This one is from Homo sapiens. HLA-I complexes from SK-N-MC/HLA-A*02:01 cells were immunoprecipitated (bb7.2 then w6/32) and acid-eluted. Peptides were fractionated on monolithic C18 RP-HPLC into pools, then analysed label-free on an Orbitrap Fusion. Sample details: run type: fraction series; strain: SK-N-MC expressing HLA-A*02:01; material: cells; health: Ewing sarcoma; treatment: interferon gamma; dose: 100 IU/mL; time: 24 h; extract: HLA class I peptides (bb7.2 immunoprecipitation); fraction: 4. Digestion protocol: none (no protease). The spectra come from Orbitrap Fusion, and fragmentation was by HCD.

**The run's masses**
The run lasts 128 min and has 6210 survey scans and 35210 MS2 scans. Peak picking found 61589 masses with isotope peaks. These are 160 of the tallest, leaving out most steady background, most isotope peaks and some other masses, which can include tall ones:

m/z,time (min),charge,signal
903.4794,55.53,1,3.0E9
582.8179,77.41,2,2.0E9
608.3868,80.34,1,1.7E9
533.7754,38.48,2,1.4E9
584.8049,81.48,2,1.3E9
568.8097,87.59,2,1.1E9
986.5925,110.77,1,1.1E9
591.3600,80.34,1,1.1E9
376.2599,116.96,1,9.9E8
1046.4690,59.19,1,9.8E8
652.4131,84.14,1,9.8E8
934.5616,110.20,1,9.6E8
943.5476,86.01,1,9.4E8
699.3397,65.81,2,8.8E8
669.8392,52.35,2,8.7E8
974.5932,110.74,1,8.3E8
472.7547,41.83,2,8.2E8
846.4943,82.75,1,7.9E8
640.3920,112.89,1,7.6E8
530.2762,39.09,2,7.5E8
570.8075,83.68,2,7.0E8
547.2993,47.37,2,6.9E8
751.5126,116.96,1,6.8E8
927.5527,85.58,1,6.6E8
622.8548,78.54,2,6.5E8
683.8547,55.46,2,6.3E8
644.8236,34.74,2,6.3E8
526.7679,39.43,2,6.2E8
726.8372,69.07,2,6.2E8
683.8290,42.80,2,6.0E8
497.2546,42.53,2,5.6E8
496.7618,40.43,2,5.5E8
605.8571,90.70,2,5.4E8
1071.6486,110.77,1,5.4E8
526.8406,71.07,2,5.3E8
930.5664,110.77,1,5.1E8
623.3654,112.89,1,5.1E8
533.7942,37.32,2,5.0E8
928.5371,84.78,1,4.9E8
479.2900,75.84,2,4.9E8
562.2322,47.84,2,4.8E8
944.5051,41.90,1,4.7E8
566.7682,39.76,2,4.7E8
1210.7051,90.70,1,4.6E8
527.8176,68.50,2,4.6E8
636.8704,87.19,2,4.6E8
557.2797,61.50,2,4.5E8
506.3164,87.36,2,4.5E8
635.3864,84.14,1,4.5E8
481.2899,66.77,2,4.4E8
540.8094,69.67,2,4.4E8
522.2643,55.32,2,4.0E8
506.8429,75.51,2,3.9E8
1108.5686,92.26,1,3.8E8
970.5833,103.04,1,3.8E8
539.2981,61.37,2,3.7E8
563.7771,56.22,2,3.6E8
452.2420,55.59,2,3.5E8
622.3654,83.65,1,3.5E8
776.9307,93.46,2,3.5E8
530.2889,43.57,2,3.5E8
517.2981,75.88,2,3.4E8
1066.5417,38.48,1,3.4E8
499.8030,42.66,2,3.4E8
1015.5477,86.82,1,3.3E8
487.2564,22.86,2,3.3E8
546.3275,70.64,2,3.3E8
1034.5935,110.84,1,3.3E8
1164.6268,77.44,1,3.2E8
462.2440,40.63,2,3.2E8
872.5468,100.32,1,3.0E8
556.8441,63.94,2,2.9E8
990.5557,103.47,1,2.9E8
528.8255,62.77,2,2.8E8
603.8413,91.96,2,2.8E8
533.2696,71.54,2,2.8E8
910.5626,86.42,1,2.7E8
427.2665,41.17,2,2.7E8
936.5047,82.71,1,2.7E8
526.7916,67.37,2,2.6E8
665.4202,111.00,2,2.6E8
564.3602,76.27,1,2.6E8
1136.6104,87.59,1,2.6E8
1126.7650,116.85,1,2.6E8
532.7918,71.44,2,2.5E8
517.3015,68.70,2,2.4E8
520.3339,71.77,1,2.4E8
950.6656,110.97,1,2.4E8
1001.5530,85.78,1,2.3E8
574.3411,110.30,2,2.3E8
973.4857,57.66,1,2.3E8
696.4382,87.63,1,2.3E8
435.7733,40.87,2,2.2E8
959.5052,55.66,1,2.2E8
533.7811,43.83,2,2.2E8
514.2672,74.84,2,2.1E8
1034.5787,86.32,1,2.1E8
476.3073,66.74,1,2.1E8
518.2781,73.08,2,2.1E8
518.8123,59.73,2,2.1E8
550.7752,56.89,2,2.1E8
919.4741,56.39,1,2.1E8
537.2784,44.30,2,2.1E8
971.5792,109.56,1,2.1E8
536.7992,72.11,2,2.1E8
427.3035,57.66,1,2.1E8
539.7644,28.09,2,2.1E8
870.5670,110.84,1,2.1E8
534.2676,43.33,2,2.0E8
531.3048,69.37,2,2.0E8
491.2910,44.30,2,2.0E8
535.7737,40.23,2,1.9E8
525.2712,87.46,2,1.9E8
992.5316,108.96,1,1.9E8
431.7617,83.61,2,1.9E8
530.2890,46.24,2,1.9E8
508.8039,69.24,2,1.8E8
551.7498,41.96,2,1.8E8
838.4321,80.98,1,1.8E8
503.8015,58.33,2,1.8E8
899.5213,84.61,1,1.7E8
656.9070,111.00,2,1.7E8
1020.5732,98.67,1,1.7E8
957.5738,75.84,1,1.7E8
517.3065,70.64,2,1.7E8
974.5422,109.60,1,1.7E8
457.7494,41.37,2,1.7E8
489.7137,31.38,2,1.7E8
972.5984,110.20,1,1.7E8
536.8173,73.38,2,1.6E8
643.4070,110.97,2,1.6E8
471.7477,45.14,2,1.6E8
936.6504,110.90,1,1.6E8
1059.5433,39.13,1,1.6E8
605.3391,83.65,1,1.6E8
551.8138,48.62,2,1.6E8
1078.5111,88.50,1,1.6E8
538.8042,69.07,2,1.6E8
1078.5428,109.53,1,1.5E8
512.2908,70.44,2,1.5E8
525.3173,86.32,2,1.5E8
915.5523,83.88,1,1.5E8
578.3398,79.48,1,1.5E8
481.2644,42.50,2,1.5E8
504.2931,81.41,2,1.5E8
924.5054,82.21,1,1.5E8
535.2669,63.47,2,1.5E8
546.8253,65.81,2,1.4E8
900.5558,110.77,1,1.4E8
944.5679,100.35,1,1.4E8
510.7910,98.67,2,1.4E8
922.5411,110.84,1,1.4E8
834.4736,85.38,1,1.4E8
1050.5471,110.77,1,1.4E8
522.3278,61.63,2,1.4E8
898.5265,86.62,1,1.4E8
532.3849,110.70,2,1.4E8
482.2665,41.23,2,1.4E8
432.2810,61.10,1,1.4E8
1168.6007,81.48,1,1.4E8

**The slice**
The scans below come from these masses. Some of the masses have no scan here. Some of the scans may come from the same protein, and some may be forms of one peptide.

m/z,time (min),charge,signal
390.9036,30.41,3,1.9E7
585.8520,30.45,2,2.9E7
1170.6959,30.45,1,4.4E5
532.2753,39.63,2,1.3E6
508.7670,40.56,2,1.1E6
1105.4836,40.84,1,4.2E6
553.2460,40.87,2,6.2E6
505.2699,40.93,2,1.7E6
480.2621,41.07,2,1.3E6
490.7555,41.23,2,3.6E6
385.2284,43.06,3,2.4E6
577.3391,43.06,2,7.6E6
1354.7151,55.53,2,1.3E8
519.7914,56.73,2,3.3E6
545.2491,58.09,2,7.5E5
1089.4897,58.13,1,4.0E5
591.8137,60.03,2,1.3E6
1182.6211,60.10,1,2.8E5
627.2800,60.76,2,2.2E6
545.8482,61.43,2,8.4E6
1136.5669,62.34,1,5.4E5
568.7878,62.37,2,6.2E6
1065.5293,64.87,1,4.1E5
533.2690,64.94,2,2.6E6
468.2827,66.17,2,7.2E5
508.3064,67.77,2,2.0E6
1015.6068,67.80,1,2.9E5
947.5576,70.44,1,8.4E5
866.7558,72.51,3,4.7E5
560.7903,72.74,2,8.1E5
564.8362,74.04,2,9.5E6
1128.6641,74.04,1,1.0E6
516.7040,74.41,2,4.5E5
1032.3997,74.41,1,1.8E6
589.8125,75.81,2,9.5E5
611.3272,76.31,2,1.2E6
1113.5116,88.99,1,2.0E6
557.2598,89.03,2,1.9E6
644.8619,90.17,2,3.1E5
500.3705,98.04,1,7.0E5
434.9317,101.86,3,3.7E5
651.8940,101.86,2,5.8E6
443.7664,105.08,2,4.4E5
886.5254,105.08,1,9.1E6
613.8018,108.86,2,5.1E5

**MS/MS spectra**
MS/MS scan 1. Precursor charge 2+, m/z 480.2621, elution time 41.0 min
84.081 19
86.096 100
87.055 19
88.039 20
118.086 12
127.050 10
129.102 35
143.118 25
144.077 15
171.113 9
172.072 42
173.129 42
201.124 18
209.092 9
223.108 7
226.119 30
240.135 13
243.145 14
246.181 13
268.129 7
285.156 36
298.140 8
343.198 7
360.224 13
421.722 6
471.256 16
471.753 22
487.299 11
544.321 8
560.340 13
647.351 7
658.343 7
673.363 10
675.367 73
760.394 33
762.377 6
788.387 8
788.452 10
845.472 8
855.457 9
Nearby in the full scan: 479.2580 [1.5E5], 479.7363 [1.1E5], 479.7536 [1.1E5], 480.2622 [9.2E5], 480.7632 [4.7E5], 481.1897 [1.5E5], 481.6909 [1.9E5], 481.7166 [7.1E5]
Peptide matches: {"NGIDSINKV": "firm, 99%"}
From: Structural maintenance of chromosomes protein 3 (SMC3, Q9UQE7)
Ion assignments:
m/z 84.081: Imm-K-NH3
m/z 86.096: Imm-L/I
m/z 87.055: a1
m/z 88.039: Imm-D
m/z 118.086: y1
m/z 143.118: int(GI-CO)
m/z 144.077: a2
m/z 171.113: int(GI)
m/z 172.072: b2
m/z 173.129: int(SI-CO)
m/z 201.124: int(SI)
m/z 243.145: int(NK)
m/z 246.181: y2
m/z 268.129: b3-NH3
m/z 285.156: b3
m/z 343.198: y3-NH3
m/z 360.224: y3
m/z 421.722: b8²⁺
m/z 471.256: precursor-H2O²⁺
m/z 471.753: precursor-NH3²⁺
m/z 560.340: y5
m/z 658.343: y6-NH3
m/z 675.367: y6
m/z 788.452: y7
m/z 845.472: y8

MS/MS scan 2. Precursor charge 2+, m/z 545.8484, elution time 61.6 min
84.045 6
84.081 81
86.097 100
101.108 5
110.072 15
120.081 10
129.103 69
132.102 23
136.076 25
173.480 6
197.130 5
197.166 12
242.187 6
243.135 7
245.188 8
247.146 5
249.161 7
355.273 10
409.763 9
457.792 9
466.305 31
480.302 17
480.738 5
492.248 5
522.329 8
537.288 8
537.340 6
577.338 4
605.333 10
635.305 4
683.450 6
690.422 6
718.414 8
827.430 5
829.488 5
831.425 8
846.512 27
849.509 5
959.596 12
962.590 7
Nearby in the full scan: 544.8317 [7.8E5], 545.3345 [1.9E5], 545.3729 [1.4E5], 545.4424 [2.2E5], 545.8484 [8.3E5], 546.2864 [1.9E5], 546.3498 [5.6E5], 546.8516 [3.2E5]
Peptide matches: {"KLLKAEYIL": "good, 90%", "KILFSEKLI": "speculative, 5%"}
Another sequence also explains some of the peaks.
From: Alpha-protein kinase 1 (ALPK1, Q96QP1)
Ion assignments (first sequence):
m/z 84.045: Imm-E-H2O
m/z 84.081: Imm-K-NH3
m/z 86.097: Imm-L/I
m/z 101.108: a1
m/z 132.102: y1
m/z 136.076: Imm-Y
m/z 242.187: b2
m/z 245.188: y2
m/z 355.273: b3
m/z 480.302: b8²⁺
m/z 492.248: int(KAEY)
m/z 537.288: y4
m/z 537.340: precursor-NH3²⁺
m/z 683.450: b6
m/z 718.414: y6-H2O
m/z 829.488: b7-NH3
m/z 846.512: b7
m/z 849.509: y7
m/z 959.596: b8
m/z 962.590: y8

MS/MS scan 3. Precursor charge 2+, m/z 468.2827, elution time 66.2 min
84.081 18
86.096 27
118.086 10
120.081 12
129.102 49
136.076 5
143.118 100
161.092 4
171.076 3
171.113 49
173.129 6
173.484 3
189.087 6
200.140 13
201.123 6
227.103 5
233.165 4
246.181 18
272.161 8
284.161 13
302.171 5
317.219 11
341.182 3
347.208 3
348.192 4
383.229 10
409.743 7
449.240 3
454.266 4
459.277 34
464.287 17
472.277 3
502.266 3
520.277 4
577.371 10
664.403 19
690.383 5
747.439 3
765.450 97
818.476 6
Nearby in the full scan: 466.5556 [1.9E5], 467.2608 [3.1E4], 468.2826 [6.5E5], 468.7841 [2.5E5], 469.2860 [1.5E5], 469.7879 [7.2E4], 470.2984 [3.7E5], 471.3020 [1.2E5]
Peptide matches: {"AVTSLFAKV": "firm, 99%"}
From: Hemoglobin fetal subunit beta (P02081, Bos taurus) (or a close relative), a common contaminant
Ion assignments:
m/z 84.081: Imm-K-NH3
m/z 86.096: Imm-L/I
m/z 118.086: y1
m/z 120.081: Imm-F
m/z 143.118: a2
m/z 161.092: int(TS-CO)
m/z 171.076: int(TS-H2O)
m/z 171.113: b2
m/z 173.129: int(VT-CO)
m/z 189.087: int(TS)
m/z 200.140: int(AK)
m/z 201.123: int(VT)
m/z 246.181: y2
m/z 272.161: b3
m/z 284.161: int(TSL-H2O)
m/z 302.171: int(TSL)
m/z 317.219: y3
m/z 341.182: b4-H2O
m/z 347.208: int(FAK)
m/z 348.192: int(SLF)
m/z 383.229: y7²⁺
m/z 409.743: b8²⁺
m/z 449.240: int(TSLF)
m/z 454.266: b5-H2O
m/z 459.277: precursor-H2O²⁺
m/z 464.287: y4
m/z 472.277: b5
m/z 577.371: y5
m/z 664.403: y6
m/z 690.383: b7
m/z 747.439: y7-H2O
m/z 765.450: y7
m/z 818.476: b8

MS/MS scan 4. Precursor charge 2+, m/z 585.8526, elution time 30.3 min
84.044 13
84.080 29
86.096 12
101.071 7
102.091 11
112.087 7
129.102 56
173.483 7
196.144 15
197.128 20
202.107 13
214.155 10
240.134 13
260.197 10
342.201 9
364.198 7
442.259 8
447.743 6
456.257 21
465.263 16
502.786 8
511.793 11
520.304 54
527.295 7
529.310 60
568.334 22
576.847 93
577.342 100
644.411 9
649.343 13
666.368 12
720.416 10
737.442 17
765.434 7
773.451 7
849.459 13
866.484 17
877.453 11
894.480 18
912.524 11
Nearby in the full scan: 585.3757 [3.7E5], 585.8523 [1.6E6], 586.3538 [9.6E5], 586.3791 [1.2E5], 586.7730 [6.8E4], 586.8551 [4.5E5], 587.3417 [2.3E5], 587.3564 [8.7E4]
Peptide matches: {"QLRERVEKL": "firm, 99%"}
From: Indoleamine 2,3-dioxygenase 1 (IDO1, P14902)
Ion assignments:
m/z 84.044: Imm-E-H2O
m/z 84.080: Imm-K-NH3
m/z 86.096: Imm-L/I
m/z 101.071: a1
m/z 112.087: Imm-R-NH3
m/z 214.155: a2
m/z 260.197: y2
m/z 342.201: b5²⁺
m/z 447.743: b7-NH3²⁺
m/z 456.257: b7²⁺
m/z 511.793: b8-NH3²⁺
m/z 520.304: b8²⁺
m/z 527.295: b4
m/z 576.847: precursor-H2O²⁺
m/z 577.342: precursor-NH3²⁺
m/z 644.411: y5
m/z 666.368: b5-NH3
m/z 765.434: b6-NH3
m/z 773.451: y6
m/z 894.480: b7-NH3
m/z 912.524: y7-NH3

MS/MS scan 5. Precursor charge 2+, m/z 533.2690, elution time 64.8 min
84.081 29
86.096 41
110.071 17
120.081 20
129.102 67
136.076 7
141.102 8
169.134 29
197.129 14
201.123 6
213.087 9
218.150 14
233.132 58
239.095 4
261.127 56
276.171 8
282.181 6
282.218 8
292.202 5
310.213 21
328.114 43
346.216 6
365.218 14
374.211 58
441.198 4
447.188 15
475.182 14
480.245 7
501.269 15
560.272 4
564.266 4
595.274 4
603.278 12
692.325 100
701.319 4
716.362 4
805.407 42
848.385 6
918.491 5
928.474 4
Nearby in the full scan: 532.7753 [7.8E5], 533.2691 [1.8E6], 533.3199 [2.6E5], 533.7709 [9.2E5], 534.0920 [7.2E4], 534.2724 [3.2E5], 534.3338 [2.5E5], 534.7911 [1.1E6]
Peptide matches: {"M(ox)LLPDDFKA": "firm, 99%"}
From: Phosphatidylinositol 5-phosphate 4-kinase type-2 gamma (PIP4K2C, Q8TBX8)
Ion assignments:
m/z 84.081: Imm-K-NH3
m/z 86.096: Imm-L/I
m/z 120.081: Imm-F
m/z 197.129: b2-CH4SO
m/z 201.123: y2-NH3
m/z 213.087: int(PD)
m/z 218.150: y2
m/z 233.132: a2
m/z 261.127: b2
m/z 276.171: int(FK)
m/z 310.213: b3-CH4SO
m/z 328.114: int(PDD)
m/z 346.216: a3
m/z 365.218: y3
m/z 374.211: b3
m/z 441.198: int(LPDD)
m/z 475.182: int(PDDF)
m/z 480.245: y4
m/z 501.269: precursor-CH4SO²⁺
m/z 595.274: y5
m/z 603.278: int(PDDFK)
m/z 692.325: y6
m/z 701.319: b6
m/z 805.407: y7
m/z 848.385: b7
m/z 918.491: y8

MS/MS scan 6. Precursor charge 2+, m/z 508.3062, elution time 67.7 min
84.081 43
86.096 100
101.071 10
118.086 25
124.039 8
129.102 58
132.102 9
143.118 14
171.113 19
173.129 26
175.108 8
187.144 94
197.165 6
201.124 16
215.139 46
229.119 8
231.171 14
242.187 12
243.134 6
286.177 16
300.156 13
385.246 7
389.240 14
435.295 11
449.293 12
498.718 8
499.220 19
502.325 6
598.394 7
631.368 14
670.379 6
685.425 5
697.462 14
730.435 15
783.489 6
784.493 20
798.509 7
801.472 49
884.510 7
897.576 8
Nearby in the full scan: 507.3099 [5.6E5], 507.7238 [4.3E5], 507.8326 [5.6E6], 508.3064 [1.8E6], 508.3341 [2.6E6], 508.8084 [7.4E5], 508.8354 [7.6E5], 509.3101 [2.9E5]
Peptide matches: {"TLAVEIKEL": "firm, 99%"}
From: Intraflagellar transport protein 74 homolog (IFT74, Q96LB3)
Ion assignments:
m/z 84.081: Imm-K-NH3
m/z 86.096: Imm-L/I
m/z 132.102: y1
m/z 143.118: int(AV-CO)
m/z 171.113: int(AV)
m/z 187.144: a2
m/z 201.124: int(VE-CO)
m/z 215.139: b2
m/z 229.119: int(VE)
m/z 242.187: int(IK)
m/z 243.134: y2-H2O
m/z 286.177: b3
m/z 300.156: int(AVE)
m/z 385.246: b4
m/z 389.240: y3
m/z 502.325: y4
m/z 631.368: y5
m/z 730.435: y6
m/z 801.472: y7
m/z 884.510: b8

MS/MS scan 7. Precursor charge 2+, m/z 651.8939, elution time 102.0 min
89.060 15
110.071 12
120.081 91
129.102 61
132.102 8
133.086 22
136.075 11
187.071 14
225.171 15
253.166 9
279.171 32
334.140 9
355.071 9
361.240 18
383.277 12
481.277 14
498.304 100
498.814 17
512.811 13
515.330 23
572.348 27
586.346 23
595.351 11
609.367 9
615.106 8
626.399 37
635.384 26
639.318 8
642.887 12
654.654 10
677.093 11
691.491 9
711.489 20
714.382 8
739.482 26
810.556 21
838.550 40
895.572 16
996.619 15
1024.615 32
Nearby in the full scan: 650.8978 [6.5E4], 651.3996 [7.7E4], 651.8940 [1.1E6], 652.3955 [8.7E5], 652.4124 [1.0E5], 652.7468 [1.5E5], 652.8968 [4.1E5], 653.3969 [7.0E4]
Peptide matches: {"RLLDKLVGEFL": "firm, 99%"}
From: Lysine--tRNA ligase (KARS1, Q15046)
Ion assignments:
m/z 120.081: Imm-F
m/z 132.102: y1
m/z 187.071: int(GE)
m/z 253.166: b2-NH3
m/z 279.171: y2
m/z 334.140: int(GEF)
m/z 361.240: b6-H2O²⁺
m/z 383.277: b3
m/z 481.277: b4-NH3
m/z 498.304: b4
m/z 512.811: b9²⁺
m/z 586.346: b10²⁺
m/z 609.367: b5-NH3
m/z 626.399: b5
m/z 642.887: precursor-H2O²⁺
m/z 711.489: a6
m/z 739.482: b6
m/z 810.556: a7
m/z 838.550: b7
m/z 895.572: b8
m/z 996.619: a9
m/z 1024.615: b9

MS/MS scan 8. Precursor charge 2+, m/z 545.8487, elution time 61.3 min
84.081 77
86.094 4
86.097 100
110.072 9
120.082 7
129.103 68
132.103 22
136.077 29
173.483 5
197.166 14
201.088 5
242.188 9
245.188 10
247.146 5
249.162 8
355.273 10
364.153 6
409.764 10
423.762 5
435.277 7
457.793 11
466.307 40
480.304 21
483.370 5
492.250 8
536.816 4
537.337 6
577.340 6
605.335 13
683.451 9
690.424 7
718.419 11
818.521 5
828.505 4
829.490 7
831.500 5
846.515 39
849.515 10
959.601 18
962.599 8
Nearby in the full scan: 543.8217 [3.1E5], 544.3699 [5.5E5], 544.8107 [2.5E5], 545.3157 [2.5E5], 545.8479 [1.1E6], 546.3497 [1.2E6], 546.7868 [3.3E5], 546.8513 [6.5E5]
The same precursor as scan 2 and at about the same time. Recurring here: that scan's b6, b7, b8, b8²⁺, y1, y2, y7 and y8.
Peptide matches: {"KLLKAEYIL": "firm, 99%"}
From: Alpha-protein kinase 1 (ALPK1, Q96QP1)
Ion assignments:
m/z 84.081: Imm-K-NH3
m/z 86.097: Imm-L/I
m/z 132.103: y1
m/z 136.077: Imm-Y
m/z 201.088: int(AE)
m/z 242.188: b2
m/z 245.188: y2
m/z 355.273: b3
m/z 364.153: int(AEY)
m/z 423.762: b7²⁺
m/z 480.304: b8²⁺
m/z 483.370: b4
m/z 492.250: int(KAEY)
m/z 537.337: precursor-NH3²⁺
m/z 683.451: b6
m/z 718.419: y6-H2O
m/z 818.521: a7
m/z 828.505: b7-H2O
m/z 829.490: b7-NH3
m/z 831.500: y7-H2O
m/z 846.515: b7
m/z 849.515: y7
m/z 959.601: b8
m/z 962.599: y8

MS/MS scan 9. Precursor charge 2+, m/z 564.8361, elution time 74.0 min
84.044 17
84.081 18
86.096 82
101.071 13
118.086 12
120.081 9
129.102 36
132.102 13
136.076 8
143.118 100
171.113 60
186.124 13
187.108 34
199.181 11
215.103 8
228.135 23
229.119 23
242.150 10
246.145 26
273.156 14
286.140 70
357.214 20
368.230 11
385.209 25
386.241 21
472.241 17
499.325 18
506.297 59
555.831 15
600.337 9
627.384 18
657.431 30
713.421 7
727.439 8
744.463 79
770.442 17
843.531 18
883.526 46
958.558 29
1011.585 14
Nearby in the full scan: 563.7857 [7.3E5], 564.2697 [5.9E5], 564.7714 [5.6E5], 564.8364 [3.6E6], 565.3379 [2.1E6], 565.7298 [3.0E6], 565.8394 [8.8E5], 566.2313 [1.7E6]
Peptide matches: {"GLDVSGKLLQV": "firm, 99%"}
From: Alpha-protein kinase 1 (ALPK1, Q96QP1)
Ion assignments:
m/z 84.044: Imm-Q-NH3
m/z 84.081: Imm-K-NH3
m/z 86.096: Imm-L/I
m/z 101.071: Imm-Q
m/z 118.086: y1
m/z 143.118: a2
m/z 171.113: b2
m/z 186.124: int(GK)
m/z 187.108: int(VS)
m/z 215.103: int(DV)
m/z 228.135: y2-H2O
m/z 229.119: y2-NH3
m/z 242.150: int(LQ)
m/z 246.145: y2
m/z 273.156: int(SGK)
m/z 286.140: b3
m/z 357.214: a4
m/z 385.209: b4
m/z 386.241: int(SGKL)
m/z 472.241: b5
m/z 506.297: b10²⁺
m/z 555.831: precursor-H2O²⁺
m/z 657.431: y6
m/z 727.439: y7-NH3
m/z 744.463: y7
m/z 770.442: b8
m/z 843.531: y8
m/z 883.526: b9
m/z 958.558: y9
m/z 1011.585: b10

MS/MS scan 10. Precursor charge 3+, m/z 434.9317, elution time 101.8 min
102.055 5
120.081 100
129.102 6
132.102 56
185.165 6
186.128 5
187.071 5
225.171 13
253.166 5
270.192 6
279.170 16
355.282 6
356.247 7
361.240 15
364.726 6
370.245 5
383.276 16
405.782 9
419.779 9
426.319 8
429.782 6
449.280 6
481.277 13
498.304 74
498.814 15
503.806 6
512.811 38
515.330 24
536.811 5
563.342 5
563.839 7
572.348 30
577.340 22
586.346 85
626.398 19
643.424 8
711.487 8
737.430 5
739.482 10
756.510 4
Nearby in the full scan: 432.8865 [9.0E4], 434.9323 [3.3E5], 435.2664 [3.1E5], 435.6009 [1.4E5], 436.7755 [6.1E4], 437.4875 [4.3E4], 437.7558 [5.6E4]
Same neutral mass as scan 7, in a different charge state and at about the same time. The peaks in common include that scan's b3, b4, b5, b6, b9²⁺, b10²⁺, y1 and y2.
Peptide matches: {"RLLDKLVGEFL": "firm, 99%"}
From: Lysine--tRNA ligase (KARS1, Q15046)
Ion assignments:
m/z 102.055: Imm-E
m/z 120.081: Imm-F
m/z 132.102: y1
m/z 187.071: int(GE)
m/z 253.166: b2-NH3
m/z 270.192: b2
m/z 279.170: y2
m/z 355.282: a3
m/z 361.240: b6-H2O²⁺
m/z 370.245: b6²⁺
m/z 383.276: b3
m/z 419.779: b7²⁺
m/z 481.277: b4-NH3
m/z 498.304: b4
m/z 503.806: b9-H2O²⁺
m/z 512.811: b9²⁺
m/z 577.340: b10-H2O²⁺
m/z 586.346: b10²⁺
m/z 626.398: b5
m/z 711.487: a6
m/z 739.482: b6

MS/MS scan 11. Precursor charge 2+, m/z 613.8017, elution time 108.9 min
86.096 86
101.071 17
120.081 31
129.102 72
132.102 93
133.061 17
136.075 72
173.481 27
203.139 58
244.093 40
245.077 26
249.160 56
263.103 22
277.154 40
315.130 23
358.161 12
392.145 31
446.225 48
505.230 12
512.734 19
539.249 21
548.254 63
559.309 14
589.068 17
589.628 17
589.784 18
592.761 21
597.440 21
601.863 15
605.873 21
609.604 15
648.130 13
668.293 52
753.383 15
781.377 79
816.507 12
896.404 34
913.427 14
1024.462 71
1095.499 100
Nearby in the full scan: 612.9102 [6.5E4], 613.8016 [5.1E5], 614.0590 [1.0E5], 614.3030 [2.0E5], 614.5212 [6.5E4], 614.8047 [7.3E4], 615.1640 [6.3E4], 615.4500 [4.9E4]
Peptide matches: {"YLFDEIDQAL": "firm, 99%"}
From: Structural maintenance of chromosomes protein 3 (SMC3, Q9UQE7)
Ion assignments:
m/z 86.096: Imm-L/I
m/z 101.071: Imm-Q
m/z 120.081: Imm-F
m/z 132.102: y1
m/z 136.075: Imm-Y
m/z 203.139: y2
m/z 244.093: int(DQ)
m/z 245.077: int(DE)
m/z 249.160: a2
m/z 263.103: int(FD)
m/z 277.154: b2
m/z 315.130: int(DQA)
m/z 358.161: int(DEI)
m/z 392.145: int(FDE)
m/z 446.225: y4
m/z 505.230: int(LFDE)
m/z 539.249: b4
m/z 559.309: y5
m/z 668.293: b5
m/z 753.383: a6
m/z 781.377: b6
m/z 896.404: b7
m/z 1024.462: b8
m/z 1095.499: b9

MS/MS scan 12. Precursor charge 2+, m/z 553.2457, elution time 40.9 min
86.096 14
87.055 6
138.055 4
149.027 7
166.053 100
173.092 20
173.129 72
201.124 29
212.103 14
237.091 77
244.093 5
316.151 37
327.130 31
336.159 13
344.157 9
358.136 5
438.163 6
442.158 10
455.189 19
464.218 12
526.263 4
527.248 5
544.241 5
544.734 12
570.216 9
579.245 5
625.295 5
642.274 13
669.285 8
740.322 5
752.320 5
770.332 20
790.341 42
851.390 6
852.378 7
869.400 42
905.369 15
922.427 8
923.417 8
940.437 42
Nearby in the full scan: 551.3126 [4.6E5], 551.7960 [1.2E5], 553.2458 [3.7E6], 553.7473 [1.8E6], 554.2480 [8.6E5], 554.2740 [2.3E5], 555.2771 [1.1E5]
Peptide matches: {"SLDPNDQVAM(ox)": "firm, 99%"}
From: Protein AATF (AATF, Q9NY61)
Ion assignments:
m/z 86.096: Imm-L/I
m/z 87.055: Imm-N
m/z 166.053: y1
m/z 173.092: y2-CH4SO
m/z 173.129: a2
m/z 201.124: b2
m/z 212.103: int(PN)
m/z 237.091: y2
m/z 244.093: int(DQ)
m/z 316.151: b3
m/z 327.130: int(DPN)
m/z 336.159: y3
m/z 358.136: int(NDQ)
m/z 442.158: int(DPND)
m/z 455.189: int(PNDQ)
m/z 464.218: y4
m/z 527.248: b5
m/z 544.241: precursor-H2O²⁺
m/z 544.734: precursor-NH3²⁺
m/z 579.245: y5
m/z 625.295: int(PNDQVA)
m/z 642.274: b6
m/z 752.320: b7-H2O
m/z 770.332: b7
m/z 790.341: y7
m/z 851.390: b8-H2O
m/z 852.378: b8-NH3
m/z 869.400: b8
m/z 905.369: y8
m/z 922.427: b9-H2O
m/z 923.417: b9-NH3
m/z 940.437: b9

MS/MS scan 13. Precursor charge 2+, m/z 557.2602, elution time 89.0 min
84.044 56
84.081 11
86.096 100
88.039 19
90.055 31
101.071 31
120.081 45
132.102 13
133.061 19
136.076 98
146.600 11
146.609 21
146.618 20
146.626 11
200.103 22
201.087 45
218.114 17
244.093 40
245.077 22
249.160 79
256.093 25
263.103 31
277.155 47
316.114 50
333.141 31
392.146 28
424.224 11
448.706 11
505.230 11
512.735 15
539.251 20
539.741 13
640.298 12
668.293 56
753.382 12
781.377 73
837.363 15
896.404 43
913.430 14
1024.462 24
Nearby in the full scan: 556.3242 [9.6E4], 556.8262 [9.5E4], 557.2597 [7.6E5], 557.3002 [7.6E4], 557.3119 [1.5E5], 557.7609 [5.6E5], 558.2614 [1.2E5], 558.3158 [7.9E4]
Compared with scan 11, the neutral mass is about 113.08 Da lighter. Shared peaks include that scan's b2, b4, b5, b6, b7 and b8. Moved by the same mass: scan 11's y2 to 90.055 (y1 here), y4 to 333.141 (y3 here).
Peptide matches: {"YLFDEIDQA": "firm, 99%"}
From: Structural maintenance of chromosomes protein 3 (SMC3, Q9UQE7)
Ion assignments:
m/z 84.044: Imm-E-H2O
m/z 86.096: Imm-L/I
m/z 88.039: Imm-D
m/z 90.055: y1
m/z 101.071: Imm-Q
m/z 120.081: Imm-F
m/z 136.076: Imm-Y
m/z 200.103: y2-H2O
m/z 201.087: y2-NH3
m/z 218.114: y2
m/z 244.093: int(DQ)
m/z 245.077: int(DE)
m/z 249.160: a2
m/z 263.103: int(FD)
m/z 277.155: b2
m/z 316.114: y3-NH3
m/z 333.141: y3
m/z 392.146: int(FDE)
m/z 424.224: b3
m/z 505.230: int(LFDE)
m/z 539.251: b4
m/z 640.298: a5
m/z 668.293: b5
m/z 753.382: a6
m/z 781.377: b6
m/z 837.363: y7
m/z 896.404: b7
m/z 1024.462: b8

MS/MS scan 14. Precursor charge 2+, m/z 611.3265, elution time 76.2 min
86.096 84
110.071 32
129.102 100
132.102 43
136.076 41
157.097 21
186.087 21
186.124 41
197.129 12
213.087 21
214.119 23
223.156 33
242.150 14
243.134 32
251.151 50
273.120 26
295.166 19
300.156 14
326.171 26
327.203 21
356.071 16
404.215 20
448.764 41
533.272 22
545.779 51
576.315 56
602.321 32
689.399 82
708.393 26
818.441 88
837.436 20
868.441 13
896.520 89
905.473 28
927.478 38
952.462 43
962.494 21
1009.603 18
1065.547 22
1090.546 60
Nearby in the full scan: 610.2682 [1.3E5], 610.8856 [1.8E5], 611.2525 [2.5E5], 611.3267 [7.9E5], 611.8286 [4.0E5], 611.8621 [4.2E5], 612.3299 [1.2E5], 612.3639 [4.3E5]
Peptide matches: {"HLPDLIESGQL": "good, 95%"}
From: Indoleamine 2,3-dioxygenase 1 (IDO1, P14902)
Ion assignments:
m/z 86.096: Imm-L/I
m/z 110.071: Imm-H
m/z 132.102: y1
m/z 186.087: int(GQ)
m/z 213.087: int(PD)
m/z 223.156: a2
m/z 242.150: y2-H2O
m/z 243.134: y2-NH3
m/z 251.151: b2
m/z 273.120: int(SGQ)
m/z 300.156: y3-NH3
m/z 326.171: int(LPD)
m/z 404.215: y4
m/z 545.779: b10²⁺
m/z 576.315: b5
m/z 602.321: precursor-H2O²⁺
m/z 689.399: b6
m/z 818.441: b7
m/z 905.473: b8
m/z 962.494: b9
m/z 1090.546: b10

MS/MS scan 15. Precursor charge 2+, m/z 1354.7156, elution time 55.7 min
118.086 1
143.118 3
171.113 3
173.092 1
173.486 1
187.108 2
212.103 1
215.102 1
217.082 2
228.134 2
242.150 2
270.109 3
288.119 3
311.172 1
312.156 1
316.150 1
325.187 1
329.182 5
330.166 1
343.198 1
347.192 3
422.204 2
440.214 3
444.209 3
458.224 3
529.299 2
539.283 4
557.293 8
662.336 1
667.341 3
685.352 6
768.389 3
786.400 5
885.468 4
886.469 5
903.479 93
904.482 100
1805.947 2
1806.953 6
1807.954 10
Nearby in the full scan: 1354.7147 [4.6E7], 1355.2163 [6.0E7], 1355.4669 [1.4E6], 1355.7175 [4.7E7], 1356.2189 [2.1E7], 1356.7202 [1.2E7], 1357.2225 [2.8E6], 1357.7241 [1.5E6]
Peptide matches: none found

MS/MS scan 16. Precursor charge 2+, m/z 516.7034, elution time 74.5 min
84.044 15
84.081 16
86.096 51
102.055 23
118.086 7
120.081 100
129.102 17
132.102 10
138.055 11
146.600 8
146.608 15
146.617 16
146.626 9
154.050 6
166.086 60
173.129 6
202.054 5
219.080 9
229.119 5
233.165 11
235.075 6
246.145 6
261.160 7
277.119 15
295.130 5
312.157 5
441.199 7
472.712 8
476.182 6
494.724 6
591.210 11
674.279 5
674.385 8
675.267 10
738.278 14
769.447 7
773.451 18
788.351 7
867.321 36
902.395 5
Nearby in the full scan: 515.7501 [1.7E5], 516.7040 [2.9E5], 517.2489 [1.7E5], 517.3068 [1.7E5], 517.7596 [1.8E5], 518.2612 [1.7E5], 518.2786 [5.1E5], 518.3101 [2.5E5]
Peptide matches: {"AM(ox)AGEDFEF": "firm, 99%"}
From: DNA topoisomerase I, mitochondrial (TOP1MT, Q969P6)
Ion assignments:
m/z 84.044: Imm-E-H2O
m/z 102.055: Imm-E
m/z 120.081: Imm-F
m/z 166.086: y1
m/z 219.080: b2
m/z 277.119: y2-H2O
m/z 295.130: y2
m/z 476.182: b5
m/z 591.210: b6
m/z 674.279: b7-CH4SO
m/z 738.278: b7
m/z 867.321: b8

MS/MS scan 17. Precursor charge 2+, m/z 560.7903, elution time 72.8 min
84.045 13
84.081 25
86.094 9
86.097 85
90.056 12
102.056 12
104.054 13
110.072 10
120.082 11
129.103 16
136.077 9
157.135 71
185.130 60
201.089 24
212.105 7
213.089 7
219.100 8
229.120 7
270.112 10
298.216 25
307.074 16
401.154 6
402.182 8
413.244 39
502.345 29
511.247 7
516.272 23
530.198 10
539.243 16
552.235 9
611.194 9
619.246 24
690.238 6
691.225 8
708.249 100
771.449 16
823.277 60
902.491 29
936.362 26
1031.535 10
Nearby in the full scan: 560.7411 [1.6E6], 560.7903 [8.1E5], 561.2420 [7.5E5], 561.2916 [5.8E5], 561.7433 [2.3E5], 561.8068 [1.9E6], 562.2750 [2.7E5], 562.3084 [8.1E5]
Peptide matches: {"KLFLPDGMEA": "good, 90%"}
From: Sarcolemmal membrane-associated protein (SLMAP, Q14BN4)
Ion assignments:
m/z 84.045: Imm-E-H2O
m/z 84.081: Imm-K-NH3
m/z 86.097: Imm-L/I
m/z 90.056: y1
m/z 102.056: Imm-E
m/z 104.054: Imm-M
m/z 120.082: Imm-F
m/z 201.089: y2-H2O
m/z 219.100: y2
m/z 270.112: int(PDG)
m/z 401.154: int(PDGM)
m/z 502.345: b4
m/z 516.272: b9²⁺
m/z 530.198: int(PDGME)
m/z 619.246: y6
m/z 771.449: b7
m/z 902.491: b8
m/z 1031.535: b9

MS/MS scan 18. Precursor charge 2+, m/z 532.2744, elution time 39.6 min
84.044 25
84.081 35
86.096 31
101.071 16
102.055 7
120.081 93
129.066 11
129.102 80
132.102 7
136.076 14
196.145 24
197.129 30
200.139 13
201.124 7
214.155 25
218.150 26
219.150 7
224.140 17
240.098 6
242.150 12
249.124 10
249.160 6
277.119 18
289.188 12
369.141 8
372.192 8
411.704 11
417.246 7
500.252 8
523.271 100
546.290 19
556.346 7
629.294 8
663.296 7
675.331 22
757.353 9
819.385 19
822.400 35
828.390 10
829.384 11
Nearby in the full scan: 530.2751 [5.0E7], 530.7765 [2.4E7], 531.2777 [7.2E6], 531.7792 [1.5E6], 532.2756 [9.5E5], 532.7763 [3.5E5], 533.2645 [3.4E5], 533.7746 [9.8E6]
Peptide matches: {"QLFEEQAKA": "firm, 99%"}
From: Lysine--tRNA ligase (KARS1, Q15046)
Ion assignments:
m/z 84.044: Imm-E-H2O
m/z 84.081: Imm-K-NH3
m/z 86.096: Imm-L/I
m/z 101.071: a1
m/z 102.055: Imm-E
m/z 120.081: Imm-F
m/z 200.139: y2-H2O
m/z 201.124: y2-NH3
m/z 214.155: a2
m/z 218.150: y2
m/z 224.140: b2-H2O
m/z 242.150: b2
m/z 249.124: int(FE-CO)
m/z 277.119: int(FE)
m/z 289.188: y3
m/z 372.192: b3-NH3
m/z 411.704: y7²⁺
m/z 417.246: y4
m/z 500.252: b4-H2O
m/z 523.271: precursor-H2O²⁺
m/z 546.290: y5
m/z 629.294: b5-H2O
m/z 675.331: y6
m/z 757.353: b6-H2O
m/z 822.400: y7
m/z 828.390: b7-H2O

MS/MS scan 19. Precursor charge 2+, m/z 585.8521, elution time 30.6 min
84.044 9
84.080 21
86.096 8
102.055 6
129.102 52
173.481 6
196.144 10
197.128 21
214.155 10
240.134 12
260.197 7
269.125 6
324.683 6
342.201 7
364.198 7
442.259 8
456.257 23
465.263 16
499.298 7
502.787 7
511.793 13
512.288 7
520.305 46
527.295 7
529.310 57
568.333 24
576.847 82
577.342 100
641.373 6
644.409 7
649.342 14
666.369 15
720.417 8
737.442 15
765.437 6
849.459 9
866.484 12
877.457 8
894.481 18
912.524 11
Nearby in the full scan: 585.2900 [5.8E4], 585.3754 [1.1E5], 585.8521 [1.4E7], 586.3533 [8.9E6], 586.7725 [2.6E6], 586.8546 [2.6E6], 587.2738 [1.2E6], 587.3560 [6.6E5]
The same precursor as scan 4 and at about the same time. The peaks in common include that scan's b4, b5²⁺, b7²⁺, b8²⁺, y2 and y5.
Peptide matches: {"QLRERVEKL": "firm, 99%"}
From: Indoleamine 2,3-dioxygenase 1 (IDO1, P14902)
Ion assignments:
m/z 84.044: Imm-E-H2O
m/z 84.080: Imm-K-NH3
m/z 86.096: Imm-L/I
m/z 102.055: Imm-E
m/z 214.155: a2
m/z 260.197: y2
m/z 342.201: b5²⁺
m/z 456.257: b7²⁺
m/z 499.298: a4
m/z 511.793: b8-NH3²⁺
m/z 520.305: b8²⁺
m/z 527.295: b4
m/z 576.847: precursor-H2O²⁺
m/z 577.342: precursor-NH3²⁺
m/z 644.409: y5
m/z 666.369: b5-NH3
m/z 765.437: b6-NH3
m/z 894.481: b7-NH3
m/z 912.524: y7-NH3

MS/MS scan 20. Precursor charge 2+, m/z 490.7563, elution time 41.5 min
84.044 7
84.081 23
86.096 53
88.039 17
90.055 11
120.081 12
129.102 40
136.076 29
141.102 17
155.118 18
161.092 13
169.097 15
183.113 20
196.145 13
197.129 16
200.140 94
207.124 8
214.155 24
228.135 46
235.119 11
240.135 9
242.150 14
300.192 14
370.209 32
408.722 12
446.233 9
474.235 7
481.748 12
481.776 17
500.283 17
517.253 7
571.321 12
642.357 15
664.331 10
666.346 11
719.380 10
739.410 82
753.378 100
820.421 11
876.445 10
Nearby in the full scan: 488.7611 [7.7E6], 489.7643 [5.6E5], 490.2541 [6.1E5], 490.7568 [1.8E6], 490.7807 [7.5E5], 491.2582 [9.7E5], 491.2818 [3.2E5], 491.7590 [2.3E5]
Peptide matches: {"NLSEKFTAA": "firm, 99%"}
From: Nuclear pore complex protein Nup214 (NUP214, P35658)
Ion assignments:
m/z 84.044: Imm-E-H2O
m/z 84.081: Imm-K-NH3
m/z 86.096: Imm-L/I
m/z 90.055: y1
m/z 120.081: Imm-F
m/z 161.092: y2
m/z 200.140: a2
m/z 228.135: b2
m/z 446.233: b8²⁺
m/z 481.748: precursor-H2O²⁺
m/z 666.346: y6
m/z 753.378: y7
m/z 820.421: b7

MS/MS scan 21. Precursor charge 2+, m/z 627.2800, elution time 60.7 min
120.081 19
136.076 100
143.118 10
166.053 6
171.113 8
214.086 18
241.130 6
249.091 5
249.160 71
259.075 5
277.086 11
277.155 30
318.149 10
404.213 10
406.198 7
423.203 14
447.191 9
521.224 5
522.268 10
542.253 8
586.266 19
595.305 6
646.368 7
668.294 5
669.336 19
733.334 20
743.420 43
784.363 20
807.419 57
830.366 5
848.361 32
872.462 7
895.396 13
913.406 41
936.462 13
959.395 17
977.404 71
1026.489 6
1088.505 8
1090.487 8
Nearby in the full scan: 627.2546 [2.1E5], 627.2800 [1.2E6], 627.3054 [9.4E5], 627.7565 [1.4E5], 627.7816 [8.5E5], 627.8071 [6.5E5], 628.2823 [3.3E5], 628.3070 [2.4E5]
Peptide matches: {"YLEDFYTRM(ox)": "firm, 99%"}
From: Peroxisomal sarcosine oxidase (PIPOX, Q9P0Z9)
Ion assignments:
m/z 120.081: Imm-F
m/z 136.076: Imm-Y
m/z 166.053: y1
m/z 249.160: a2
m/z 277.155: b2
m/z 406.198: b3
m/z 423.203: y3
m/z 521.224: b4
m/z 522.268: y4-CH4SO
m/z 586.266: y4
m/z 668.294: b5
m/z 669.336: y5-CH4SO
m/z 733.334: y5
m/z 784.363: y6-CH4SO
m/z 848.361: y6
m/z 913.406: y7-CH4SO
m/z 959.395: y7-H2O
m/z 977.404: y7
m/z 1026.489: y8-CH4SO
m/z 1088.505: b8
m/z 1090.487: y8

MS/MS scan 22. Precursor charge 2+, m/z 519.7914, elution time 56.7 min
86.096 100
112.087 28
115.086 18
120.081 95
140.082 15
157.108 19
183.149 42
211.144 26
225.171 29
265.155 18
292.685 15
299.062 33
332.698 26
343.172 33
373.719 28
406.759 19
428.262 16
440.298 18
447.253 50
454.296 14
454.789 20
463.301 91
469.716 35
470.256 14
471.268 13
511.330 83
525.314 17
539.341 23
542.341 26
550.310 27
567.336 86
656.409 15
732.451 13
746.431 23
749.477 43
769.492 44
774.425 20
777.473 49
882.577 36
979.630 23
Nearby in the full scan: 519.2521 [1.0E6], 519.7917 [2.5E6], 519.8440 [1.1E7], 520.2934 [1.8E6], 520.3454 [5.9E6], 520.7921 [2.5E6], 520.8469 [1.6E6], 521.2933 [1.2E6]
Peptide matches: {"RADKVGFFV": "good, 90%"}
From: Structural maintenance of chromosomes protein 5 (SMC5, Q8IY18)
Ion assignments:
m/z 112.087: Imm-R-NH3
m/z 120.081: Imm-F
m/z 265.155: y2
m/z 343.172: b3
m/z 471.268: b4
m/z 746.431: a7
m/z 774.425: b7

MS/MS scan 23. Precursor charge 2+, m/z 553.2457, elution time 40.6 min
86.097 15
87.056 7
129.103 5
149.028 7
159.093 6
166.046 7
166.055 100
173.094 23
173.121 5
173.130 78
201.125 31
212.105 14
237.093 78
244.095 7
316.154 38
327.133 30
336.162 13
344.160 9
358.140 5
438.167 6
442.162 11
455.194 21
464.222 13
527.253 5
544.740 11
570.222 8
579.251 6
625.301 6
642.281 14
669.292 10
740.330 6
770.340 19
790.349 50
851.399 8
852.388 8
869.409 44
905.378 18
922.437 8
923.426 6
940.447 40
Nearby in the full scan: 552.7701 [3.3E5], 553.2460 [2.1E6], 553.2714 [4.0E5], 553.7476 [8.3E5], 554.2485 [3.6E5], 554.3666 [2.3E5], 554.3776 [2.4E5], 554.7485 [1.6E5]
Same precursor as scan 12 and at about the same time. The peaks in common include that scan's b9, y1, y2, y3, y4, y5, y7 and y8.
Peptide matches: {"SLDPNDQVAM(ox)": "firm, 99%"}
From: Protein AATF (AATF, Q9NY61)
Ion assignments:
m/z 86.097: Imm-L/I
m/z 87.056: Imm-N
m/z 166.055: y1
m/z 173.094: y2-CH4SO
m/z 173.130: a2
m/z 201.125: b2
m/z 212.105: int(PN)
m/z 237.093: y2
m/z 244.095: int(DQ)
m/z 316.154: b3
m/z 327.133: int(DPN)
m/z 336.162: y3
m/z 358.140: int(NDQ)
m/z 442.162: int(DPND)
m/z 455.194: int(PNDQ)
m/z 464.222: y4
m/z 527.253: b5
m/z 544.740: precursor-NH3²⁺
m/z 579.251: y5
m/z 625.301: int(PNDQVA)
m/z 642.281: b6
m/z 770.340: b7
m/z 790.349: y7
m/z 851.399: b8-H2O
m/z 852.388: b8-NH3
m/z 869.409: b8
m/z 905.378: y8
m/z 922.437: b9-H2O
m/z 923.426: b9-NH3
m/z 940.447: b9

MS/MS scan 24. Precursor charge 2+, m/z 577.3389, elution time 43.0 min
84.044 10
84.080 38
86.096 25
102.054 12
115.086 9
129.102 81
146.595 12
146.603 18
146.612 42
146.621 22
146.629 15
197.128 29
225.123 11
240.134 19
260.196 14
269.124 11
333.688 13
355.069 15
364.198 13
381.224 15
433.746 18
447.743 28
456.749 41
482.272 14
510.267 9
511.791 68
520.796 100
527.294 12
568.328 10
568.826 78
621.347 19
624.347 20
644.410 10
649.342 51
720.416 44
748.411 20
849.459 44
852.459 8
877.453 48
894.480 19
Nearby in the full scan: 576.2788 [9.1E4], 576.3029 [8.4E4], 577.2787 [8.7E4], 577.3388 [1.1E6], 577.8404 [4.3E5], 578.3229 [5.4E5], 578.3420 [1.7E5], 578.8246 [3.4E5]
Relative to scan 19, this peptide measures about 17.03 Da lighter. Recurring here: that scan's y2 and y5. Moved by the same mass, divided by the ion's charge: that scan's b4 to 510.267, b5²⁺ to 333.688, b7²⁺ to 447.743, b8²⁺ to 511.791.
Peptide matches: {"(pyro)-QLRERVEKL": "firm, 99%"}
From: Indoleamine 2,3-dioxygenase 1 (IDO1, P14902)
Ion assignments:
m/z 84.044: a1
m/z 84.080: Imm-K-NH3
m/z 86.096: Imm-L/I
m/z 102.054: Imm-E
m/z 197.128: a2
m/z 225.123: b2
m/z 260.196: y2
m/z 333.688: b5²⁺
m/z 364.198: b3-NH3
m/z 381.224: b3
m/z 447.743: b7²⁺
m/z 482.272: a4
m/z 510.267: b4
m/z 511.791: b8²⁺
m/z 568.328: precursor-H2O²⁺
m/z 568.826: precursor-NH3²⁺
m/z 644.410: y5
m/z 649.342: b5-NH3
m/z 748.411: b6-NH3
m/z 877.453: b7-NH3
m/z 894.480: b7

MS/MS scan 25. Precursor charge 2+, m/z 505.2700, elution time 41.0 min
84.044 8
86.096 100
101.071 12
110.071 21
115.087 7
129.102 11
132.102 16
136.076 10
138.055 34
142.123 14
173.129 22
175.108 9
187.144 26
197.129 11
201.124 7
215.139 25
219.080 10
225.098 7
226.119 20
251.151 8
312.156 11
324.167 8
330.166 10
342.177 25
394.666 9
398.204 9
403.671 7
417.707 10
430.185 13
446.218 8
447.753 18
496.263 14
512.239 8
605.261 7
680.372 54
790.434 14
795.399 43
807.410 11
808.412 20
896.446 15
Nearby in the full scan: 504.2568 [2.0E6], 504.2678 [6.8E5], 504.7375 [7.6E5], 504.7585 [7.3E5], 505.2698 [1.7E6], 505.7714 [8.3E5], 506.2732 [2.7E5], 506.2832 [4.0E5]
Peptide matches: {"LTDPQIHSV": "firm, 99%"}
From: Alpha-protein kinase 1 (ALPK1, Q96QP1)
Ion assignments:
m/z 84.044: Imm-Q-NH3
m/z 86.096: Imm-L/I
m/z 101.071: Imm-Q
m/z 110.071: Imm-H
m/z 187.144: a2
m/z 197.129: b2-H2O
m/z 215.139: b2
m/z 225.098: int(HS)
m/z 226.119: int(PQ)
m/z 251.151: int(IH)
m/z 312.156: b3-H2O
m/z 324.167: y3-H2O
m/z 330.166: b3
m/z 342.177: y3
m/z 398.204: y7²⁺
m/z 496.263: precursor-H2O²⁺
m/z 680.372: y6
m/z 795.399: y7
m/z 896.446: y8

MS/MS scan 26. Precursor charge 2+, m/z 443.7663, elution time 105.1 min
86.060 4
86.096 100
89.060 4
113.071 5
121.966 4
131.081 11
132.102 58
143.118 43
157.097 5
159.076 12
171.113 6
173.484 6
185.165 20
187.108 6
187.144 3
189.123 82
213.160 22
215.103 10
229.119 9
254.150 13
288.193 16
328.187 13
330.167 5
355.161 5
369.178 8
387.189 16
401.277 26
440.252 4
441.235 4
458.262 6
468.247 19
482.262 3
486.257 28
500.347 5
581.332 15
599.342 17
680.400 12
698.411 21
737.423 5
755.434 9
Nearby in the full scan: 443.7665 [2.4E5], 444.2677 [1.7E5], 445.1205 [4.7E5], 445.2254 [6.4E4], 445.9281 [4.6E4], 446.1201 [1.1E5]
Peptide matches: {"GTLDVLVGL": "firm, 99%"}
From: V-type proton ATPase subunit C 1 (ATP6V1C1, P21283)
Ion assignments:
m/z 86.096: Imm-L/I
m/z 131.081: a2
m/z 132.102: y1
m/z 157.097: int(VG)
m/z 159.076: b2
m/z 171.113: y2-H2O
m/z 185.165: int(VL-CO)
m/z 187.108: int(DV-CO)
m/z 189.123: y2
m/z 213.160: int(VL)
m/z 215.103: int(DV)
m/z 229.119: int(LD)
m/z 254.150: b3-H2O
m/z 288.193: y3
m/z 328.187: int(LDV)
m/z 330.167: int(TLD)
m/z 369.178: b4-H2O
m/z 387.189: b4
m/z 401.277: y4
m/z 458.262: a5
m/z 468.247: b5-H2O
m/z 486.257: b5
m/z 500.347: y5
m/z 581.332: b6-H2O
m/z 599.342: b6
m/z 680.400: b7-H2O
m/z 698.411: b7
m/z 737.423: b8-H2O
m/z 755.434: b8

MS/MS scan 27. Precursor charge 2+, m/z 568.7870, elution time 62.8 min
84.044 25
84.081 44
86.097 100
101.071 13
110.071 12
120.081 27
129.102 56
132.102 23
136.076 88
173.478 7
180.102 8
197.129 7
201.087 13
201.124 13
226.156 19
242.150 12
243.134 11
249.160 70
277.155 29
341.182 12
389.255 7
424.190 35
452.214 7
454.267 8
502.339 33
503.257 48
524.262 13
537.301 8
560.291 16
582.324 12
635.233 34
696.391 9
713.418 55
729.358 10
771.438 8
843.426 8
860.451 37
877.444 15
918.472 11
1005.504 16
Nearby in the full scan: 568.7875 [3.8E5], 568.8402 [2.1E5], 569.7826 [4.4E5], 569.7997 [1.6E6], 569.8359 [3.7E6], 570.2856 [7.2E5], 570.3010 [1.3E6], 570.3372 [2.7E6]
Compared with scan 17, the neutral mass is about 15.99 Da heavier. Recurring here: that scan's b4 and b7. Moved by the same mass, divided by the ion's charge: that scan's b8 to 918.472, b9²⁺ to 524.262, y6 to 635.233.
Peptide matches: {"KLFLPDGM(ox)EA": "firm, 99%"}
From: Sarcolemmal membrane-associated protein (SLMAP, Q14BN4)
Ion assignments:
m/z 84.044: Imm-E-H2O
m/z 84.081: Imm-K-NH3
m/z 86.097: Imm-L/I
m/z 120.081: Imm-F
m/z 201.087: y2-H2O
m/z 389.255: b3
m/z 502.339: b4
m/z 524.262: b9²⁺
m/z 635.233: y6
m/z 771.438: b7
m/z 918.472: b8

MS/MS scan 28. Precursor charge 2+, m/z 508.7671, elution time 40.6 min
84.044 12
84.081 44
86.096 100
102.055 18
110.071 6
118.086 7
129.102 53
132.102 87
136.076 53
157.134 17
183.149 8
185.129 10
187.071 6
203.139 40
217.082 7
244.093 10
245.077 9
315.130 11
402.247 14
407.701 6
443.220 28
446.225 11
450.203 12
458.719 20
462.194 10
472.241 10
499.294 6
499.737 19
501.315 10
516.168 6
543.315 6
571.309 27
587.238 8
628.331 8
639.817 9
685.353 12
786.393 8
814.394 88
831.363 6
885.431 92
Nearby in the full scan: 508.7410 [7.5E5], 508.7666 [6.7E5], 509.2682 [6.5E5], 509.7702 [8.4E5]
Peptide matches: {"KVDEVGGEAL": "firm, 99%"}
From: Hemoglobin fetal subunit beta (P02081, Bos taurus) (or a close relative), a common contaminant
Ion assignments:
m/z 84.044: Imm-E-H2O
m/z 84.081: Imm-K-NH3
m/z 86.096: Imm-L/I
m/z 102.055: Imm-E
m/z 132.102: y1
m/z 185.129: y2-H2O
m/z 187.071: int(GE)
m/z 203.139: y2
m/z 217.082: int(DE-CO)
m/z 244.093: int(GGE)
m/z 245.077: int(DE)
m/z 315.130: int(GGEA)
m/z 407.701: b8²⁺
m/z 443.220: b9²⁺
m/z 446.225: y5
m/z 472.241: b4
m/z 543.315: a5
m/z 571.309: b5
m/z 628.331: b6
m/z 685.353: b7
m/z 814.394: b8
m/z 885.431: b9

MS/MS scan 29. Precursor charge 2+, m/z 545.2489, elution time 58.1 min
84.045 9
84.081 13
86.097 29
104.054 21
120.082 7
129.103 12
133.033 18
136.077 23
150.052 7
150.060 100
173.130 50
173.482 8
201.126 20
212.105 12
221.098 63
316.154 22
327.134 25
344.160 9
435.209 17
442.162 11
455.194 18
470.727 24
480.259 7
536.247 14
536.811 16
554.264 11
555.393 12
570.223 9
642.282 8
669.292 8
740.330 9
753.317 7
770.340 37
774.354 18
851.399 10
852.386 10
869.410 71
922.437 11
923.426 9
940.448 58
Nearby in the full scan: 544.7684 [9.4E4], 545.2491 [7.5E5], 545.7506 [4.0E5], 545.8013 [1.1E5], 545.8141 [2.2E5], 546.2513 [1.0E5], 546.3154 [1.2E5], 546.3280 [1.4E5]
Against scan 12, the neutral mass is about 15.99 Da lighter. Shared peaks include that scan's b2, b3, b6, b7, b8 and b9. Shifted by that mass: scan 12's y1 to 150.060, y2 to 221.098, y7 to 774.354.
Peptide matches: {"SLDPNDQVAM": "firm, 99%"}
From: Protein AATF (AATF, Q9NY61)
Ion assignments:
m/z 84.045: Imm-Q-NH3
m/z 86.097: Imm-L/I
m/z 104.054: Imm-M
m/z 150.060: y1
m/z 173.130: a2
m/z 201.126: b2
m/z 212.105: int(PN)
m/z 221.098: y2
m/z 316.154: b3
m/z 327.134: int(DPN)
m/z 442.162: int(DPND)
m/z 455.194: int(PNDQ)
m/z 536.247: precursor-H2O²⁺
m/z 554.264: int(PNDQV)
m/z 642.282: b6
m/z 753.317: b7-NH3
m/z 770.340: b7
m/z 774.354: y7
m/z 851.399: b8-H2O
m/z 852.386: b8-NH3
m/z 869.410: b8
m/z 922.437: b9-H2O
m/z 923.426: b9-NH3
m/z 940.448: b9

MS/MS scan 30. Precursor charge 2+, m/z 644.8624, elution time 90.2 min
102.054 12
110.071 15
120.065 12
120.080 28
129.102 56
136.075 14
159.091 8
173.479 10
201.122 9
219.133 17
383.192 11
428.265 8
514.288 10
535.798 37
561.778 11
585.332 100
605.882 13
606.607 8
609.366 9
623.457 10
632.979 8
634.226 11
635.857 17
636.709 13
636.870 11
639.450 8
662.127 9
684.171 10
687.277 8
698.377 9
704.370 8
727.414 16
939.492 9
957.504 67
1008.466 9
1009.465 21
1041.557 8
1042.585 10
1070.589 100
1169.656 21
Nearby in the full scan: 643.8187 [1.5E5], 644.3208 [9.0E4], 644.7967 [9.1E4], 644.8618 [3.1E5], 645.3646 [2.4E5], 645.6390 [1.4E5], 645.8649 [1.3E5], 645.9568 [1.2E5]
Peptide matches: {"KLWEGLTELVT": "firm, 99%"}
From: RAS guanyl-releasing protein 2 (RASGRP2, Q7LDG7)
Ion assignments:
m/z 102.054: y1-H2O
m/z 120.065: y1
m/z 159.091: Imm-W
m/z 201.122: y2-H2O
m/z 219.133: y2
m/z 428.265: b3
m/z 535.798: b9²⁺
m/z 585.332: b10²⁺
m/z 635.857: precursor-H2O²⁺
m/z 727.414: b6
m/z 939.492: b8-H2O
m/z 957.504: b8
m/z 1070.589: b9
m/z 1169.656: b10

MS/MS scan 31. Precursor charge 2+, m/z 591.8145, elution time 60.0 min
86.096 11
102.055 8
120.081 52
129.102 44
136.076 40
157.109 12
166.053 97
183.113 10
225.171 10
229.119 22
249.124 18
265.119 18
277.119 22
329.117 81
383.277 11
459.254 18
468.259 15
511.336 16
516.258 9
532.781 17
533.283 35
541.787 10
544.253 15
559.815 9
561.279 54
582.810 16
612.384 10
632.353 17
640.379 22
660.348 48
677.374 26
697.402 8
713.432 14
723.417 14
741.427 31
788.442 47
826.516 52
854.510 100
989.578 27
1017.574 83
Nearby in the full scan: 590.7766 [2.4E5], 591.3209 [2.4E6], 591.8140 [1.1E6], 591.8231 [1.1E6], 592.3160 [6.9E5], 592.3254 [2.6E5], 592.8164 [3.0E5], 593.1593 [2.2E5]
Peptide matches: {"RLLQETLYM(ox)": "firm, 99%"}
From: G2/mitotic-specific cyclin-B2 (CCNB2, O95067)
Ion assignments:
m/z 86.096: Imm-L/I
m/z 102.055: Imm-E
m/z 136.076: Imm-Y
m/z 166.053: y1
m/z 265.119: y2-CH4SO
m/z 329.117: y2
m/z 383.277: b3
m/z 511.336: b4
m/z 559.815: precursor-CH4SO²⁺
m/z 582.810: precursor-H2O²⁺
m/z 612.384: a5
m/z 640.379: b5
m/z 713.432: a6
m/z 723.417: b6-H2O
m/z 741.427: b6
m/z 826.516: a7
m/z 854.510: b7
m/z 989.578: a8
m/z 1017.574: b8

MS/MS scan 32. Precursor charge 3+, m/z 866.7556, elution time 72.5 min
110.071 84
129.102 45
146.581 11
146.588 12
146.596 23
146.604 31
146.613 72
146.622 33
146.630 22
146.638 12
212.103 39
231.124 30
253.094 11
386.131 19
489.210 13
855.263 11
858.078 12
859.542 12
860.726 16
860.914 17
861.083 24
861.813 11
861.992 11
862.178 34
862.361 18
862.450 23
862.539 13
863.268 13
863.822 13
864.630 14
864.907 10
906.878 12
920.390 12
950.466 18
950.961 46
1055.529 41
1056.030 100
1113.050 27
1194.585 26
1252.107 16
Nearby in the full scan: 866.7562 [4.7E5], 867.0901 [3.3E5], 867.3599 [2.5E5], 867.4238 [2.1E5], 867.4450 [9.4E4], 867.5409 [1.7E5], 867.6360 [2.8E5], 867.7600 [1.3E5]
Peptide matches: no peptide assigned

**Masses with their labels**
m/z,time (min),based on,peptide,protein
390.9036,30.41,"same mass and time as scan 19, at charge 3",QLRERVEKL,IDO1
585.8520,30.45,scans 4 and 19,QLRERVEKL,IDO1
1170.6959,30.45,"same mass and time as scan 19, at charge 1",QLRERVEKL,IDO1
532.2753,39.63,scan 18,QLFEEQAKA,KARS1
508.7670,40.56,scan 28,KVDEVGGEAL,"Hemoglobin fetal subunit beta (P02081) of Bos taurus (or a close relative), a contaminant"
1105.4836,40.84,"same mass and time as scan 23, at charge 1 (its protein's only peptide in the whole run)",SLDPNDQVAM(ox),AATF (rests on one peptide)
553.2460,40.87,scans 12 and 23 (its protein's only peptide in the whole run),SLDPNDQVAM(ox),AATF (rests on one peptide)
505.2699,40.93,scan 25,LTDPQIHSV,ALPK1
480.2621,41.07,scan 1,NGIDSINKV,SMC3
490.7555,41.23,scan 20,NLSEKFTAA,NUP214
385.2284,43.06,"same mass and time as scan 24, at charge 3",(pyro)-QLRERVEKL,IDO1
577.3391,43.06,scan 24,(pyro)-QLRERVEKL,IDO1
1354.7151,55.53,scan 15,unknown,-
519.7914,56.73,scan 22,RADKVGFFV,SMC5
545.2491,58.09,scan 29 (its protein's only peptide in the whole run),SLDPNDQVAM,AATF (rests on one peptide)
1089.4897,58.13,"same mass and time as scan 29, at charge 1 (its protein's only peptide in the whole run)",SLDPNDQVAM,AATF (rests on one peptide)
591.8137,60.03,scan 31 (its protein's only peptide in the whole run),RLLQETLYM(ox),CCNB2 (rests on one peptide)
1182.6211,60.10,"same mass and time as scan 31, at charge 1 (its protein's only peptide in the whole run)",RLLQETLYM(ox),CCNB2 (rests on one peptide)
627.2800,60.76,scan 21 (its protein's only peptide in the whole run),YLEDFYTRM(ox),PIPOX (rests on one peptide)
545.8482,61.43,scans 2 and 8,KLLKAEYIL,ALPK1
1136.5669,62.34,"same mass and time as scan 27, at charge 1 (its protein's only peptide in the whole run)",KLFLPDGM(ox)EA,SLMAP (rests on one peptide)
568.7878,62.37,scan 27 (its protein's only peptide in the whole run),KLFLPDGM(ox)EA,SLMAP (rests on one peptide)
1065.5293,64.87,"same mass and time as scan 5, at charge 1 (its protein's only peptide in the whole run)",M(ox)LLPDDFKA,PIP4K2C (rests on one peptide)
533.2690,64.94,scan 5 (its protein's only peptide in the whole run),M(ox)LLPDDFKA,PIP4K2C (rests on one peptide)
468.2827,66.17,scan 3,AVTSLFAKV,"Hemoglobin fetal subunit beta (P02081) of Bos taurus (or a close relative), a contaminant"
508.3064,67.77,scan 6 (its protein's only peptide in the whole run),TLAVEIKEL,IFT74 (rests on one peptide)
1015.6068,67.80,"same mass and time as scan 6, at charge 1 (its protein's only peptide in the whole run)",TLAVEIKEL,IFT74 (rests on one peptide)
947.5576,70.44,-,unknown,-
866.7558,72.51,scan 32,unknown,-
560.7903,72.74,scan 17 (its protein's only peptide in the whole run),KLFLPDGMEA,SLMAP (rests on one peptide)
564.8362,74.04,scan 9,GLDVSGKLLQV,ALPK1
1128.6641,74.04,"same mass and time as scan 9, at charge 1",GLDVSGKLLQV,ALPK1
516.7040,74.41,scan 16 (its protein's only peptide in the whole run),AM(ox)AGEDFEF,TOP1MT (rests on one peptide)
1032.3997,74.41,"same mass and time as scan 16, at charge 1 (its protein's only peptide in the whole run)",AM(ox)AGEDFEF,TOP1MT (rests on one peptide)
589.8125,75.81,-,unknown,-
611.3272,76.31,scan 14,HLPDLIESGQL,IDO1
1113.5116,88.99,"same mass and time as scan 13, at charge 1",YLFDEIDQA,SMC3
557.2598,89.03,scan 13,YLFDEIDQA,SMC3
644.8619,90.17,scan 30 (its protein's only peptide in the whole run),KLWEGLTELVT,RASGRP2 (rests on one peptide)
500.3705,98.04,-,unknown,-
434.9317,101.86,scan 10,RLLDKLVGEFL,KARS1
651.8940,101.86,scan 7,RLLDKLVGEFL,KARS1
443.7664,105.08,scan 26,GTLDVLVGL,ATP6V1C1
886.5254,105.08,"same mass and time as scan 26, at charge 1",GTLDVLVGL,ATP6V1C1
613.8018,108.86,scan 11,YLFDEIDQAL,SMC3

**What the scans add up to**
- Scans 1, 11 and 13: 3 peptides of Structural maintenance of chromosomes protein 3 (SMC3, Q9UQE7). These scans cover residues 507-515 and 1140-1149 of its 1217 residues.
- Scans 2, 8, 9 and 25: 3 peptides of Alpha-protein kinase 1 (ALPK1, Q96QP1). These scans cover residues 120-130, 160-168 and 1192-1200 of its 1244 residues.
- Scans 3 and 28: 2 peptides of Hemoglobin fetal subunit beta (P02081, Bos taurus), a common contaminant. These scans cover residues 9-27 of its 145 residues.
- Scans 4, 14, 19 and 24: 2 peptides of Indoleamine 2,3-dioxygenase 1 (IDO1, P14902). These scans cover residues 45-62 of its 403 residues.
- Scans 7, 10 and 18: 2 peptides of Lysine--tRNA ligase (KARS1, Q15046). These scans cover residues 442-452 and 510-518 of its 597 residues.